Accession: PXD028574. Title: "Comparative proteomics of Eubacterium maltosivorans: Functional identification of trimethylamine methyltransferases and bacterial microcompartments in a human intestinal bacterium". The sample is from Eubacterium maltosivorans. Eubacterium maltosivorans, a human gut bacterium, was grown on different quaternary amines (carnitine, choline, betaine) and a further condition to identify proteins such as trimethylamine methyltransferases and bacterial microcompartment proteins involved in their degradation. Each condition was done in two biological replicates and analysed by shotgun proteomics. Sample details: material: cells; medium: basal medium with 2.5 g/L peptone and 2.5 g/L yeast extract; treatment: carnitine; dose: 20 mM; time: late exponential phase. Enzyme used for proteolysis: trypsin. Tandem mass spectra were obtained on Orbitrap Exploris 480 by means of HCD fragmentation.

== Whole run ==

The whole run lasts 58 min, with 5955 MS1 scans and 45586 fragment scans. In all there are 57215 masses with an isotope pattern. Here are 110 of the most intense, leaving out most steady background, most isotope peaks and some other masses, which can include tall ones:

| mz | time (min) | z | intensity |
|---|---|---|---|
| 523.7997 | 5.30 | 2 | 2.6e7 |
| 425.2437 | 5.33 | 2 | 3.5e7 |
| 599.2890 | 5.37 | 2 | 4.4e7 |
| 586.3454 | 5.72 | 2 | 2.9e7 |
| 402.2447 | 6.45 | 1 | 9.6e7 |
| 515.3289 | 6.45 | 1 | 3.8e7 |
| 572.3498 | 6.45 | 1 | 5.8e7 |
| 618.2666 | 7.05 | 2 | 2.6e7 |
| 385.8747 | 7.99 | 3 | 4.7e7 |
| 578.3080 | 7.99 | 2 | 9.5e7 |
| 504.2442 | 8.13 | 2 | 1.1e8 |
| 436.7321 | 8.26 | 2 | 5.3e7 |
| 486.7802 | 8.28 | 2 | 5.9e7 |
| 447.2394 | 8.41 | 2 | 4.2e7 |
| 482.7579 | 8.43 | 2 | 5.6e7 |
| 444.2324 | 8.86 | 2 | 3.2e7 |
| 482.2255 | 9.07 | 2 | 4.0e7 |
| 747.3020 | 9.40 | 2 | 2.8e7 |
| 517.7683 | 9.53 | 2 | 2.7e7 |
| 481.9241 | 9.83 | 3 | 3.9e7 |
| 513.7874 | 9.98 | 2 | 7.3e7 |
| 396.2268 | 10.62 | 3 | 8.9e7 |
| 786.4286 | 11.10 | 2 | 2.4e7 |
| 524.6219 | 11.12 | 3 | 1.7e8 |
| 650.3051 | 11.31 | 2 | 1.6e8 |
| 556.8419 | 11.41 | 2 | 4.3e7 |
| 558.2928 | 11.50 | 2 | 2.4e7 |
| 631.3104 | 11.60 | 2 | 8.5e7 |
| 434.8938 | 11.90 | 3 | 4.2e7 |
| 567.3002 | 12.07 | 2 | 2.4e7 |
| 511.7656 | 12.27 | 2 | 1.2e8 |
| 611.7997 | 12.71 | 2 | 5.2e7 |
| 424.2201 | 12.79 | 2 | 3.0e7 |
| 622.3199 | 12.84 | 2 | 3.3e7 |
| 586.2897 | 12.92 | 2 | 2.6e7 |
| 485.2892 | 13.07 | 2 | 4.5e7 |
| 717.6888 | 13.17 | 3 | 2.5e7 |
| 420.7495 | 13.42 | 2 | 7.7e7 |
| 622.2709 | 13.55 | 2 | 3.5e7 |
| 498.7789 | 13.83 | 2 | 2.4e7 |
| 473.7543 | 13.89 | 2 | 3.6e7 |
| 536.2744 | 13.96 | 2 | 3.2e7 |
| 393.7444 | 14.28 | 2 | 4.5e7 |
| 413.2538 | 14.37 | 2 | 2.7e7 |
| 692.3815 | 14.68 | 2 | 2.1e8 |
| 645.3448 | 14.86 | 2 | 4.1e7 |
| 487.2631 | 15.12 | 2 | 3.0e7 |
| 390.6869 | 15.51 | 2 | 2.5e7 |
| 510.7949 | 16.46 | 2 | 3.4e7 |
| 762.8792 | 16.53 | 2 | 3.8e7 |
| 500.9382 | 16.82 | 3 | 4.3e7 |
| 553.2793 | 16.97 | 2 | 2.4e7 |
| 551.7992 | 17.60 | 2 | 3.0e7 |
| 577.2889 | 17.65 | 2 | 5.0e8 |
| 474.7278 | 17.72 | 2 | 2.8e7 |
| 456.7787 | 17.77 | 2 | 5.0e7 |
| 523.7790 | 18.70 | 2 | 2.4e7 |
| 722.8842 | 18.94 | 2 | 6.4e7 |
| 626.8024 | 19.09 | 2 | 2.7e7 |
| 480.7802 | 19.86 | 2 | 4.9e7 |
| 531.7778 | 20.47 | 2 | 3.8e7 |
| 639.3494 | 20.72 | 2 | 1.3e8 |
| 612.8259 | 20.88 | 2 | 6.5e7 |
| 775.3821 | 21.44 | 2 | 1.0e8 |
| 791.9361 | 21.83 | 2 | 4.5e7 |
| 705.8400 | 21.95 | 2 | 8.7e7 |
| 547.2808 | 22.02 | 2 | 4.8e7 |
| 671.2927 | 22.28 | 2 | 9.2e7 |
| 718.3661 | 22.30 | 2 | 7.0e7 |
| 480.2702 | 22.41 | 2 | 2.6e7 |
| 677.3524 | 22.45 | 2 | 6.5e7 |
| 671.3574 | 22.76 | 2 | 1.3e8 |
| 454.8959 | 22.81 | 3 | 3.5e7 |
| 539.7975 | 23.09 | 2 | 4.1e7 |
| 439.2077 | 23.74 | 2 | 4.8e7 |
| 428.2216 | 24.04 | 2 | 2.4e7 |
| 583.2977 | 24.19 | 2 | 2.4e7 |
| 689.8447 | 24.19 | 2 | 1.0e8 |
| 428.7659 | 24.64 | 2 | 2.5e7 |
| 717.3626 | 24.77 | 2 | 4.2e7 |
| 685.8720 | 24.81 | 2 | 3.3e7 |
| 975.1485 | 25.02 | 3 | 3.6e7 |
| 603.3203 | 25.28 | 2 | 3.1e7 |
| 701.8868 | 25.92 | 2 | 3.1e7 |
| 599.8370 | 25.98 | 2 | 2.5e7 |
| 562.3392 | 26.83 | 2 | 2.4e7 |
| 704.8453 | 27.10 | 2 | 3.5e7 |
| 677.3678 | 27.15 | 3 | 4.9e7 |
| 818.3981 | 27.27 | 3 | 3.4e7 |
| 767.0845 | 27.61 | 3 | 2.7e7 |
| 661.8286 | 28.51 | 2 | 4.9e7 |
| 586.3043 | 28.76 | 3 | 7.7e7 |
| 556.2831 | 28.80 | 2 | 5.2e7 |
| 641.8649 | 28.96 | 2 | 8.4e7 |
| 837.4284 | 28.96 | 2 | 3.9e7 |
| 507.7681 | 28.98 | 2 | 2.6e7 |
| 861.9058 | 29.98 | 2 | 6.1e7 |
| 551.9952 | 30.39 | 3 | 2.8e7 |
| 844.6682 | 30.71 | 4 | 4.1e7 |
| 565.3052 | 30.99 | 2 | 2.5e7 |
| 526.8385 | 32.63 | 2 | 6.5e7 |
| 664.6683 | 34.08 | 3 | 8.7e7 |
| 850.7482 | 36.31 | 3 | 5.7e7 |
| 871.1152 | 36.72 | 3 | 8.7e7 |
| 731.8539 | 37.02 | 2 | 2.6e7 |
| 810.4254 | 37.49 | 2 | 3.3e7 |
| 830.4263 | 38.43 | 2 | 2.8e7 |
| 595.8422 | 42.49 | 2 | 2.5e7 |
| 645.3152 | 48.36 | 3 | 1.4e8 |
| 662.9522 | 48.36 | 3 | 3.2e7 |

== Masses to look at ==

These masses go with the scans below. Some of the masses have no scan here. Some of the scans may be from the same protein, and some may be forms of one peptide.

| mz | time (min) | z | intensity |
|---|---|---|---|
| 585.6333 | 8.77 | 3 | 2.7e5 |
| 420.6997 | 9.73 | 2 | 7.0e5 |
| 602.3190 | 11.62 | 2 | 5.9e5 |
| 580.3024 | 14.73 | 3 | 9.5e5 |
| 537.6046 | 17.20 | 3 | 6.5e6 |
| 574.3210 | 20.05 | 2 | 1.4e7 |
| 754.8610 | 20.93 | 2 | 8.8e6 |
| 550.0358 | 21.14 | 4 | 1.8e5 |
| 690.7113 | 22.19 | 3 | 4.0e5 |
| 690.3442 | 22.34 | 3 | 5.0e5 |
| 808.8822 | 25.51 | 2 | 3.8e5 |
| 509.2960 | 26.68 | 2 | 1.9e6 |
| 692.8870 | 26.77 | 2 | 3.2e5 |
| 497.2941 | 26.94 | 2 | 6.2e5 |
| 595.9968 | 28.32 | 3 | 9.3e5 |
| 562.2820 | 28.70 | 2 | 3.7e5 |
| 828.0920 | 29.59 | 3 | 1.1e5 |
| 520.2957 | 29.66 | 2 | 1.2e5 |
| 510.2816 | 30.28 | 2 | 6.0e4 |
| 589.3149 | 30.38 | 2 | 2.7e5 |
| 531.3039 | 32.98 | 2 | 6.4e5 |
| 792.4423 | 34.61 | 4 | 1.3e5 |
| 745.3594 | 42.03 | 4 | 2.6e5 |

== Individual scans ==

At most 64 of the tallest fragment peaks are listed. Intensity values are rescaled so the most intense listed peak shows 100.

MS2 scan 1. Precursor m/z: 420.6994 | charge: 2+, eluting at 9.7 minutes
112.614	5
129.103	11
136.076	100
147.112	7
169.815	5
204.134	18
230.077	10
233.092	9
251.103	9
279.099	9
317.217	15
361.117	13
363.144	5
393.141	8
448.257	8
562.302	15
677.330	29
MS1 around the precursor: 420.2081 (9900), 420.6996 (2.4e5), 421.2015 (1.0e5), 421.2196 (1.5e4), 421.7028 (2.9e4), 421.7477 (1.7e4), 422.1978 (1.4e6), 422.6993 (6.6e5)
Top hit: YDNMIGK, very high
Ions assigned: y1-H2O at 129.103; imm. Y at 136.076; y1 at 147.112; y2 at 204.134; int(DN) at 230.077; a2 at 251.103; b2 at 279.099; y3 at 317.217; int(DNM) at 361.117; b3 at 393.141; y4 at 448.257; y5 at 562.302; y6 at 677.330

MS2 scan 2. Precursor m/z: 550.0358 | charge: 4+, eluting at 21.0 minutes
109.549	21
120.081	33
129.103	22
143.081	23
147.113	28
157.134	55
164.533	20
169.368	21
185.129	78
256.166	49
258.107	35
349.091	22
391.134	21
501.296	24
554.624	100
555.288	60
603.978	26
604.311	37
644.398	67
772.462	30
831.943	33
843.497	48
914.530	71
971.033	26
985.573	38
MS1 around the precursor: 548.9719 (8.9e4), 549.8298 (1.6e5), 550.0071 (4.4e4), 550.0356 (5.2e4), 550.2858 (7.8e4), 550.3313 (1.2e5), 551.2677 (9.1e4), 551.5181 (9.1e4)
Top hit: not identified
Seems to contain ions of: LAAAQAALEIK/2 at m/z 549.83, with y1 at 147.113; b2 at 185.129; b3 at 256.166; y6 at 644.398; y7 at 772.462; y8 at 843.497; y9 at 914.530; y10 at 985.573

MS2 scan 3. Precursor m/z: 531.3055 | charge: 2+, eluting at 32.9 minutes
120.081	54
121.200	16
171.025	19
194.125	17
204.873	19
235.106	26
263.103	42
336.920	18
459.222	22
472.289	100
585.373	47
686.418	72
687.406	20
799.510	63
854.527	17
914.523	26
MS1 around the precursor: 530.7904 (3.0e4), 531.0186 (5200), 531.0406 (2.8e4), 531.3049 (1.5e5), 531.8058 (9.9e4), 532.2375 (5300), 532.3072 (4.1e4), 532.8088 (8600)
Top hit: FDLTLPLSR, very high
Ions assigned: imm. F at 120.081; a2 at 235.106; b2 at 263.103; b4-H2O at 459.222; y4 at 472.289; y5 at 585.373; y6 at 686.418; y7 at 799.510; y8 at 914.523

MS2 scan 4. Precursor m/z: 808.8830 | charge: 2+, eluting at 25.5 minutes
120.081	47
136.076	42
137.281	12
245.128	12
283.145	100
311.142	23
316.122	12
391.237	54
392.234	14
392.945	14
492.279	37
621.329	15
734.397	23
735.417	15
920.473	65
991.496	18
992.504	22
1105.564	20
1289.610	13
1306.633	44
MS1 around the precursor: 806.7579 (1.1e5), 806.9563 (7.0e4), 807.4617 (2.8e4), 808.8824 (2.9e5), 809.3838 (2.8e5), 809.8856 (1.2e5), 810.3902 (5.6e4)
Top hit: FYSNNAGELETPFK, very high
Ions assigned: imm. F at 120.081; imm. Y at 136.076; int(PF) at 245.128; a2 at 283.145; b2 at 311.142; y3 at 391.237; y4 at 492.279; y5 at 621.329; y6 at 734.397; y8 at 920.473; y9 at 991.496; y10 at 1105.564; y12-NH3 at 1289.610; y12 at 1306.633

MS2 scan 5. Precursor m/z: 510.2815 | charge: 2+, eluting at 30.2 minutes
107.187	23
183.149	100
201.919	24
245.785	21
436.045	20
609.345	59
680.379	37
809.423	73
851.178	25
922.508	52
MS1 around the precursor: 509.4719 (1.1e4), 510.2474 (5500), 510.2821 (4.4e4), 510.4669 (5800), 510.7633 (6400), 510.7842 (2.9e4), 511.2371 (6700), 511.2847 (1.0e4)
Top hit: PLEAPFAFK, very high
Ions assigned: a2 at 183.149; y5 at 609.345; y6 at 680.379; y7 at 809.423; y8 at 922.508

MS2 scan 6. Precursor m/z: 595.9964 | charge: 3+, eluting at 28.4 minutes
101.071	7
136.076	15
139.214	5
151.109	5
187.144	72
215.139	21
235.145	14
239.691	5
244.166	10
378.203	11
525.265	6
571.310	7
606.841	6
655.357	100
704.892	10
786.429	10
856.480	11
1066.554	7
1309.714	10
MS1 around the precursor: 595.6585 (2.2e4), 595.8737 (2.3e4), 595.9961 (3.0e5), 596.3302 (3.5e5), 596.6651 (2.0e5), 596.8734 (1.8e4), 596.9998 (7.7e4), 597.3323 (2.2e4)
Top hit: TIYVPAGDIAKELGNPK, high
Ions assigned: imm. Y at 136.076; a2 at 187.144; b2 at 215.139; y2 at 244.166; b3 at 378.203; int(PAGDIA) at 525.265; y11++ at 571.310; y12++ at 606.841; y13++ at 655.357; y14++ at 704.892; y15++ at 786.429; y8 at 856.480; y13 at 1309.714

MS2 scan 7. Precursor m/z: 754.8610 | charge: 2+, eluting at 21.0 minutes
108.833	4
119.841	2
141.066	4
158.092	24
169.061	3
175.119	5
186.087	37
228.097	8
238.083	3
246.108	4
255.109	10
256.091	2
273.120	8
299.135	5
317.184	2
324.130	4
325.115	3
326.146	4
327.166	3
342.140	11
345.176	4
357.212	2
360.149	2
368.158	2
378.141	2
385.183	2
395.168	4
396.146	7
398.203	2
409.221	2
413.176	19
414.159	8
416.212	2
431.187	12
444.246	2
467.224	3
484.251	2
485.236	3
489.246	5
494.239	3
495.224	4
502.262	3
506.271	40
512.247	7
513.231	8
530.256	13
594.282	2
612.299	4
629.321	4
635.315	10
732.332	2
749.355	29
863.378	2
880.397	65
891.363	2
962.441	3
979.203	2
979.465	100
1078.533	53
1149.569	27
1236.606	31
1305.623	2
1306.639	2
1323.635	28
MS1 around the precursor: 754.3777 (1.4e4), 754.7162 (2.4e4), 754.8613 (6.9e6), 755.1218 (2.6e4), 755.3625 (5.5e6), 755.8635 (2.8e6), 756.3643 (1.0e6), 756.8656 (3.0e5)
Top hit: NASSAVVMNEPSFR, very high
Ions assigned: a2 at 158.092; b2-NH3 at 169.061; y1 at 175.119; b2 at 186.087; int(ASS-H2O) at 228.097; int(ASS) at 246.108; b3-H2O at 255.109; b3-NH3 at 256.091; b3 at 273.120; b4-H2O at 342.140; int(SSAV) at 345.176; int(SAVV) at 357.212; b4 at 360.149; y3 at 409.221; b5-H2O at 413.176; b5-NH3 at 414.159; b5 at 431.187; y4-NH3 at 489.246; a6 at 502.262; y4 at 506.271; b6-H2O at 512.247; b6-NH3 at 513.231; b6 at 530.256; b7-NH3 at 612.299; b7 at 629.321; y5 at 635.315; y6-NH3 at 732.332; y6 at 749.355; y7-NH3 at 863.378; y7 at 880.397; y8-NH3 at 962.441; y8 at 979.465; y9 at 1078.533; y10 at 1149.569; y11 at 1236.606; y12-H2O at 1305.623; y12 at 1323.635

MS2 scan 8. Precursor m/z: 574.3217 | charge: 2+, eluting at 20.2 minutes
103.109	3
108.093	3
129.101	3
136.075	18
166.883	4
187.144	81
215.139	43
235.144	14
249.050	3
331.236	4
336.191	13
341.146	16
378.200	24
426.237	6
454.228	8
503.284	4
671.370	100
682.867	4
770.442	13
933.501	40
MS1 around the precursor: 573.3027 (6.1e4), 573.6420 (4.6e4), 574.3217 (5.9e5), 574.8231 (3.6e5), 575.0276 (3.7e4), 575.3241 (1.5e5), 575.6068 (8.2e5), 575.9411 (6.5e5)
Compared with scan 6, the neutral mass is about 638.34 Da lighter. The peaks in common include scan 6's b2 and b3. Shifted by that mass, divided by the ion's charge: that scan's y13 to 671.370 (y7 here), y13++ to 336.191 (y7++ here).
Top hit: TIYVPAGDIAK, very high
Ions assigned: y1-H2O at 129.101; imm. Y at 136.075; a2 at 187.144; b2 at 215.139; y3 at 331.236; y7++ at 336.191; int(PAGD) at 341.146; b3 at 378.200; int(PAGDI) at 454.228; y5 at 503.284; y7 at 671.370; y8 at 770.442; y9 at 933.501

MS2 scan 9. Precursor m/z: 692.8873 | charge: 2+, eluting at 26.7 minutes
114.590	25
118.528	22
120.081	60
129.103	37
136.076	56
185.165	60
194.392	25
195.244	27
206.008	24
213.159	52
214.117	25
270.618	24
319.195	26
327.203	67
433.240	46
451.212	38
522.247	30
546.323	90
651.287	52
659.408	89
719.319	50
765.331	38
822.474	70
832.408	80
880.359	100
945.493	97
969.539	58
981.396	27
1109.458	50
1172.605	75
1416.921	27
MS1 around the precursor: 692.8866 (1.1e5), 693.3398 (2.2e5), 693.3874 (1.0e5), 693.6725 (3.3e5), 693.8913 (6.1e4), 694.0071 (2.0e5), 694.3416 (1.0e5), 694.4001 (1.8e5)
Top hit: IVNILLEEQADK, high
Ions assigned: y1-H2O at 129.103; a2 at 185.165; b2 at 213.159; b3 at 327.203; y6 at 719.319; y7 at 832.408; y8 at 945.493; y10 at 1172.605
Likely co-fragmented peptide: RYMAENDTQFYIINATK/3 at m/z 693.34, with y3 at 319.195; y4 at 433.240; b3 at 451.212; b4 at 522.247; y5 at 546.323; b5 at 651.287; y6 at 659.408; b6 at 765.331; y7 at 822.474; b7 at 880.359; y8 at 969.539

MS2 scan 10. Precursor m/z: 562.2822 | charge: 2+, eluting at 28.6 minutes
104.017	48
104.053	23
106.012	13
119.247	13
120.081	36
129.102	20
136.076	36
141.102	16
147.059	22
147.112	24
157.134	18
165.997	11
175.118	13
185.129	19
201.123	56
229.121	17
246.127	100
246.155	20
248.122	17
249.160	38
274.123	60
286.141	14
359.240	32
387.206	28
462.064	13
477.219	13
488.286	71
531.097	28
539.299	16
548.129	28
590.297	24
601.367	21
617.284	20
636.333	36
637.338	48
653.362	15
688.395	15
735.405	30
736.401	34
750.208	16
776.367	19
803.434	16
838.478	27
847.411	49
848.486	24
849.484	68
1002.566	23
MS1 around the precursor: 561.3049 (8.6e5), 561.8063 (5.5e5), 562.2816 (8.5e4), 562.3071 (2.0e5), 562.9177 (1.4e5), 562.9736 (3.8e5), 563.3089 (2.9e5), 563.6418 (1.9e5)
Top hit: unknown

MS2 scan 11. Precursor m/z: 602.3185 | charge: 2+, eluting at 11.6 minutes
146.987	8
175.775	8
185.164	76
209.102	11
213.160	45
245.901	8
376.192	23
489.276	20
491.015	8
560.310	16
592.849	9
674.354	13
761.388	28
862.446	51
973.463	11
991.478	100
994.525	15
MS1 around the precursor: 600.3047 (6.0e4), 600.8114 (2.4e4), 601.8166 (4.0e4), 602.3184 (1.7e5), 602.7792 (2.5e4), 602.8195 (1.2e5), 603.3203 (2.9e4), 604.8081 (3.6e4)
Top hit: VIETSNALSGGR, very high
Ions assigned: a2 at 185.164; b2 at 213.160; y4 at 376.192; y5 at 489.276; y6 at 560.310; y7 at 674.354; y8 at 761.388; y9 at 862.446; y10-H2O at 973.463; y10 at 991.478

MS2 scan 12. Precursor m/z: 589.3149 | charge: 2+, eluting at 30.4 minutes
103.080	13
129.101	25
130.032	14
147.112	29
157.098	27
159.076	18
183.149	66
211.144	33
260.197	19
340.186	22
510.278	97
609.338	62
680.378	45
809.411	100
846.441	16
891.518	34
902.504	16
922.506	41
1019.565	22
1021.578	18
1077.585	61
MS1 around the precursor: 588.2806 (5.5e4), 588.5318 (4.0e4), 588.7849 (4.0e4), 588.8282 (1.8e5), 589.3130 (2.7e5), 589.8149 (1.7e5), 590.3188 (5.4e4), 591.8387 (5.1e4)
Compared with scan 5, the neutral mass is about 158.07 Da heavier. Shared peaks include scan 5's y5, y6, y7 and y8.
Top hit: ASPLEAPFAFK, very high
Ions assigned: y1-H2O at 129.101; y1 at 147.112; b2 at 159.076; int(PL-CO) at 183.149; int(PL) at 211.144; int(PLE) at 340.186; y9++ at 510.278; y5 at 609.338; y6 at 680.378; y7 at 809.411; y8 at 922.506; y9 at 1019.565

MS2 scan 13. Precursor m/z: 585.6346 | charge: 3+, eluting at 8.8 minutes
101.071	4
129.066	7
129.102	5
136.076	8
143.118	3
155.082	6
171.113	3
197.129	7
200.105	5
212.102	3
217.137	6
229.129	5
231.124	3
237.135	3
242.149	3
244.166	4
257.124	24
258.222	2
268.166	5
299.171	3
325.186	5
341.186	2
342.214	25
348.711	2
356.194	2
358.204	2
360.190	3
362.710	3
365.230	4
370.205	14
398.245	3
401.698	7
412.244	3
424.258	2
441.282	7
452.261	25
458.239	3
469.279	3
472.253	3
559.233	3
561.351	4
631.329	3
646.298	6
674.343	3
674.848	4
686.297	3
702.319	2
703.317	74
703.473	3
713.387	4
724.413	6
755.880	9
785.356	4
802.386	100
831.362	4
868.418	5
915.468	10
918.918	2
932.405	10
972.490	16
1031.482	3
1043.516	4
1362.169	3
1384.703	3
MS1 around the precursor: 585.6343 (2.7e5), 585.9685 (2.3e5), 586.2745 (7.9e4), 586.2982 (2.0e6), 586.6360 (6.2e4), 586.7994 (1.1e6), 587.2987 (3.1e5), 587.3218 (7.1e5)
Top hit: KHVPVYVTEDM(+15.99)VGHK, high
Ions assigned: y1-H2O at 129.102; imm. Y at 136.076; b6++ at 362.710; b3 at 365.230; b7++ at 412.244; b5 at 561.351; y6 at 702.319; b6 at 724.413; y7 at 831.362; y8-CH4SO at 868.418; y8 at 932.405; y9 at 1031.482

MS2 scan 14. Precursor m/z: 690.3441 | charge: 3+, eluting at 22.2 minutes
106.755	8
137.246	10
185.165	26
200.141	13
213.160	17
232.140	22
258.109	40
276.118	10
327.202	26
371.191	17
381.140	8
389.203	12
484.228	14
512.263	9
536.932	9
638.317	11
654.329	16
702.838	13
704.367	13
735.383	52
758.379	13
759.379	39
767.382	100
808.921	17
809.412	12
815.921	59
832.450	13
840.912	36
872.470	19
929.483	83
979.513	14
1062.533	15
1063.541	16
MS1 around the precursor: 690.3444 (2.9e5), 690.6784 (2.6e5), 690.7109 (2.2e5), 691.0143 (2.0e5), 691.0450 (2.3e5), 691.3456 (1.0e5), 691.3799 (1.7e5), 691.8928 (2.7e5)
Top hit: SSTLFPQM(+15.99)VGHTIAVHDGR, high
Ions assigned: y2 at 232.140; b3-H2O at 258.109; b3 at 276.118; b4-H2O at 371.191; b4 at 389.203; y4 at 484.228; y6 at 654.329; y14-CH4SO++ at 735.383; y14-H2O++ at 758.379; y14++ at 767.382; y15-CH4SO++ at 808.921; y15++ at 840.912; y10 at 1062.533; y10 isotope at 1063.541

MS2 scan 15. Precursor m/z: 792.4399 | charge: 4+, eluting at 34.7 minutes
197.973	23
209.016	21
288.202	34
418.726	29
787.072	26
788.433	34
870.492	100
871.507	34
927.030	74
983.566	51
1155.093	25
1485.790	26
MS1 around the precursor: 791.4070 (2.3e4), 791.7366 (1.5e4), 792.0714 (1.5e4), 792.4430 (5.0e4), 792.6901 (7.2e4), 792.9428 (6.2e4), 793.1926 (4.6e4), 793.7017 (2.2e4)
Top hit: KFENVVAPGGAMIINANLISLKPERTDIR, low
Ions assigned: y2 at 288.202; b7 at 788.433; y15++ at 870.492; y16++ at 927.030; y17++ at 983.566

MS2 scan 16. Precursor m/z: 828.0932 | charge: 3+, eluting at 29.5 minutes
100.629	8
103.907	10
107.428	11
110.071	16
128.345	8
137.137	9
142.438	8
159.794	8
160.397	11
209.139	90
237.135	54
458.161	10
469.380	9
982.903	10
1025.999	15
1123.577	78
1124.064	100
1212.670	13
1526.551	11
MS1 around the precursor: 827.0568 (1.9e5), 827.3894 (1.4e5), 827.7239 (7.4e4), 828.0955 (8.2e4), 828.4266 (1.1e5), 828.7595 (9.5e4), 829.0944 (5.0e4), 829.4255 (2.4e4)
Top hit: HVPVYVTEDMVGHKLGEFAPTR, low
Ions assigned: imm. H at 110.071; a2 at 209.139; b2 at 237.135; y20++ at 1123.577; y11 at 1212.670

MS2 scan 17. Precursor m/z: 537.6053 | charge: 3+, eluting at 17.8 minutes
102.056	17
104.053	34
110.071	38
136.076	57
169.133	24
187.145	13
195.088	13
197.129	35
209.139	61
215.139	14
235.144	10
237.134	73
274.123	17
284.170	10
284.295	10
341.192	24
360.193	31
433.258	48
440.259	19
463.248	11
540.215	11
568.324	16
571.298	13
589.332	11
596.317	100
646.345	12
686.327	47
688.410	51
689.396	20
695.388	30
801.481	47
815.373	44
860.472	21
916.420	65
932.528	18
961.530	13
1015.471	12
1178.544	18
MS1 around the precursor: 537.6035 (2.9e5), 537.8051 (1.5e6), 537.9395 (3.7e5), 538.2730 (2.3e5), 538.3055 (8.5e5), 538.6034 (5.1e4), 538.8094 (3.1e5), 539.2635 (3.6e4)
Top hit: HVPVYVTEDMVGHK, very high
Ions assigned: imm. E at 102.056; imm. M at 104.053; imm. H at 110.071; imm. Y at 136.076; int(VP-CO) at 169.133; int(GH) at 195.088; int(VP) at 197.129; a2 at 209.139; b2 at 237.134; y2 at 284.170; y3 at 341.192; int(PVY) at 360.193; b4 at 433.258; y4 at 440.259; b8++ at 463.248; a5 at 568.324; y5 at 571.298; b5 at 596.317; y6 at 686.327; b6 at 695.388; y7 at 815.373; y8 at 916.420; y9 at 1015.471; y10 at 1178.544

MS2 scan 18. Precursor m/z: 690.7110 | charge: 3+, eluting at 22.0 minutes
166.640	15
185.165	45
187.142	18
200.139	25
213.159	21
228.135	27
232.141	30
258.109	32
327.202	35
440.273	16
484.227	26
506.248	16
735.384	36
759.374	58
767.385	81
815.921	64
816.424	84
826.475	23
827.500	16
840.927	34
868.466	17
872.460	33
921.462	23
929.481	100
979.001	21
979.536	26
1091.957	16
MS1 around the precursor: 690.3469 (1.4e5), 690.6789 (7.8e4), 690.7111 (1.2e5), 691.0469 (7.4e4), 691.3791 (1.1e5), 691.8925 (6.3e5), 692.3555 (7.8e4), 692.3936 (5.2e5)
Top hit: IVNILLEEQADKASENKR, low
Ions assigned: a2 at 185.165; b2 at 213.159; b3 at 327.202; y13++ at 759.374; y14++ at 815.921; y14++ isotope at 816.424; y15++ at 872.460; y16++ at 929.481

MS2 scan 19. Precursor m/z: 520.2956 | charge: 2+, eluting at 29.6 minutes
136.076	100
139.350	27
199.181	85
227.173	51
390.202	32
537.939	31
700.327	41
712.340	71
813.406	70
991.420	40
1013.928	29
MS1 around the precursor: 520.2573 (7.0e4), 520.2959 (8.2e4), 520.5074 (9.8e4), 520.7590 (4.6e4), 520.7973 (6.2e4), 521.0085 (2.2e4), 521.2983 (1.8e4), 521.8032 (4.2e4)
Top hit: ILLFYDAGK, high
Ions assigned: imm. Y at 136.076; a2 at 199.181; b2 at 227.173; y4 at 390.202; y6 at 700.327; y7 at 813.406

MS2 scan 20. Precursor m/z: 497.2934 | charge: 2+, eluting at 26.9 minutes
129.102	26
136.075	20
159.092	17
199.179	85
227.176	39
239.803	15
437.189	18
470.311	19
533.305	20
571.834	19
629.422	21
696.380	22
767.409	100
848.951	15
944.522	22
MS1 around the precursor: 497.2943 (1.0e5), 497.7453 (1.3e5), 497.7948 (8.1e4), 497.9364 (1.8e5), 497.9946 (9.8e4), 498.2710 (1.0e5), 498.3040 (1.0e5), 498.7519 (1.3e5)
Top hit: LLAYAAMIK, high
Ions assigned: y1-H2O at 129.102; imm. Y at 136.075; a2 at 199.179; b2 at 227.176; int(YAAM) at 437.189; y5 at 533.305; y6 at 696.380; y7 at 767.409

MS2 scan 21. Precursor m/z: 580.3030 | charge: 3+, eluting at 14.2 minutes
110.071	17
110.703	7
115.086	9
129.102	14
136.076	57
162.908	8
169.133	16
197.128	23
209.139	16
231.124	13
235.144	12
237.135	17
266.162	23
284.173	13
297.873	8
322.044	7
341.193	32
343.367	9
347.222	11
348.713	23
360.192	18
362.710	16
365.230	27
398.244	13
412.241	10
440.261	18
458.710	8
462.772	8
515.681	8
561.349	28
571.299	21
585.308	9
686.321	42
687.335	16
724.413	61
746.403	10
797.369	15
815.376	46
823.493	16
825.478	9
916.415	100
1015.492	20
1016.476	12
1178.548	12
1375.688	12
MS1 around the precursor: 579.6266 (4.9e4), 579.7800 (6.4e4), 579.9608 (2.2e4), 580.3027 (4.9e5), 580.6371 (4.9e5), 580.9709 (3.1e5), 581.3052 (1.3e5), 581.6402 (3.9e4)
Compared with scan 13, the neutral mass is about 15.99 Da lighter. Shared peaks include that scan's b3, b5, b6, b6++ and b7++. Shifted by that mass: that scan's y6 to 686.321, y7 to 815.376, y8 to 916.415, y9 to 1015.492.
Top hit: KHVPVYVTEDMVGHK, very high
Ions assigned: imm. H at 110.071; y1-H2O at 129.102; imm. Y at 136.076; int(VP-CO) at 169.133; int(VP) at 197.128; int(HV-CO) at 209.139; int(HV) at 237.135; b2 at 266.162; y2 at 284.173; y3 at 341.193; b3-H2O at 347.222; int(PVY) at 360.192; b6++ at 362.710; b3 at 365.230; b7++ at 412.241; y4 at 440.261; y8++ at 458.710; b8++ at 462.772; b5 at 561.349; y5 at 571.299; y6 at 686.321; b6 at 724.413; y7-H2O at 797.369; y7 at 815.376; b7 at 823.493; y8 at 916.415; y9 at 1015.492; y10 at 1178.548

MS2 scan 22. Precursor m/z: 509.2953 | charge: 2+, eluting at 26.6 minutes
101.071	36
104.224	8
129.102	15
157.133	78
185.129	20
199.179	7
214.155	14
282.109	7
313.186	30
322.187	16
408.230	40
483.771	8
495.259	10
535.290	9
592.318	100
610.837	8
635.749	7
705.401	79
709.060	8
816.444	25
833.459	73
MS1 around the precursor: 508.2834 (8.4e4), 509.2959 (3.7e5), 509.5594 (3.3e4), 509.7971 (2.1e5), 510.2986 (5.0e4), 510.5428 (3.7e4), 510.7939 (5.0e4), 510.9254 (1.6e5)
Top hit: AIQIGNVFR, very high
Ions assigned: imm. Q at 101.071; a2 at 157.133; b2 at 185.129; b3 at 313.186; y2 at 322.187; y5 at 592.318; y6 at 705.401; y7 at 833.459

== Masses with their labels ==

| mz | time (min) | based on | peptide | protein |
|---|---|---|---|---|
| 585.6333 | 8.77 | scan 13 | KHVPVYVTEDM(+15.99)VGHK | rpsS |
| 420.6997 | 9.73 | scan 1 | YDNMIGK | hisS |
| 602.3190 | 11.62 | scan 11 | VIETSNALSGGR | hisS |
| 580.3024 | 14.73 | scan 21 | KHVPVYVTEDMVGHK | rpsS |
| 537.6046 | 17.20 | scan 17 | HVPVYVTEDMVGHK | rpsS |
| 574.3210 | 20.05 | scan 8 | TIYVPAGDIAK | 2-oxoacid:ferredoxin oxidoreductase subunit gamma (A0A4P9CCN2) |
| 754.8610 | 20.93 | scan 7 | NASSAVVMNEPSFR | 2-oxoacid:ferredoxin oxidoreductase subunit gamma (A0A4P9CCN2) |
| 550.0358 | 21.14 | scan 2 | no label | - |
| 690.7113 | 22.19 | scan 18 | IVNILLEEQADKASENKR (uncertain) | hisS, if the peptide is right |
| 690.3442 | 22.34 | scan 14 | SSTLFPQM(+15.99)VGHTIAVHDGR | rpsS |
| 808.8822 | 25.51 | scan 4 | FYSNNAGELETPFK | hisS |
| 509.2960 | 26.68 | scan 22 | AIQIGNVFR | hisS |
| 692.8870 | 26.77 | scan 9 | IVNILLEEQADK | hisS |
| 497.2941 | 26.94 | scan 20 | LLAYAAMIK | 2-oxoacid:ferredoxin oxidoreductase subunit gamma (A0A4P9CCN2) |
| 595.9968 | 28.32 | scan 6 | TIYVPAGDIAKELGNPK | 2-oxoacid:ferredoxin oxidoreductase subunit gamma (A0A4P9CCN2) |
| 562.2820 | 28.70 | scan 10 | no label | - |
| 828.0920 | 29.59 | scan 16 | HVPVYVTEDMVGHKLGEFAPTR (uncertain) | rpsS, if the peptide is right |
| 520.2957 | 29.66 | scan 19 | ILLFYDAGK | hisS |
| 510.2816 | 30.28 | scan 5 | PLEAPFAFK | gcvH |
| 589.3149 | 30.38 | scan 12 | ASPLEAPFAFK | gcvH |
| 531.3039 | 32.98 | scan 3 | FDLTLPLSR | hisS |
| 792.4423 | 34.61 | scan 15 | KFENVVAPGGAMIINANLISLKPERTDIR (uncertain) | 2-oxoacid:ferredoxin oxidoreductase subunit gamma (A0A4P9CCN2), if the peptide is right |
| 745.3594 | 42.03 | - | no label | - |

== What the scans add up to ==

- Scans 1, 3, 4, 9, 11, 19 and 22: 7 peptides of Histidine--tRNA ligase (hisS, A0A4P9C898). These scans cover residues 91-122, 256-267, 305-311, 329-340 and 347-355 of its 411 residues. Scan 18 may belong here too.
- Scans 5 and 12: 2 peptides of Glycine cleavage system H protein (gcvH, A0A4P9CAY5). These scans cover residues 66-76 of its 126 residues.
- Scans 6, 7, 8 and 20: 4 peptides of 2-oxoacid:ferredoxin oxidoreductase subunit gamma (CPZ25_019430, A0A4P9CCN2). These scans cover residues 22-30, 68-81 and 111-127 of its 183 residues. Scan 15 may belong here too.
- Scans 13, 14, 17 and 21: 3 peptides of Small ribosomal subunit protein uS19 (rpsS, A0A4P9CAB9). These scans cover residues 37-70 of its 92 residues. Scan 16 may belong here too.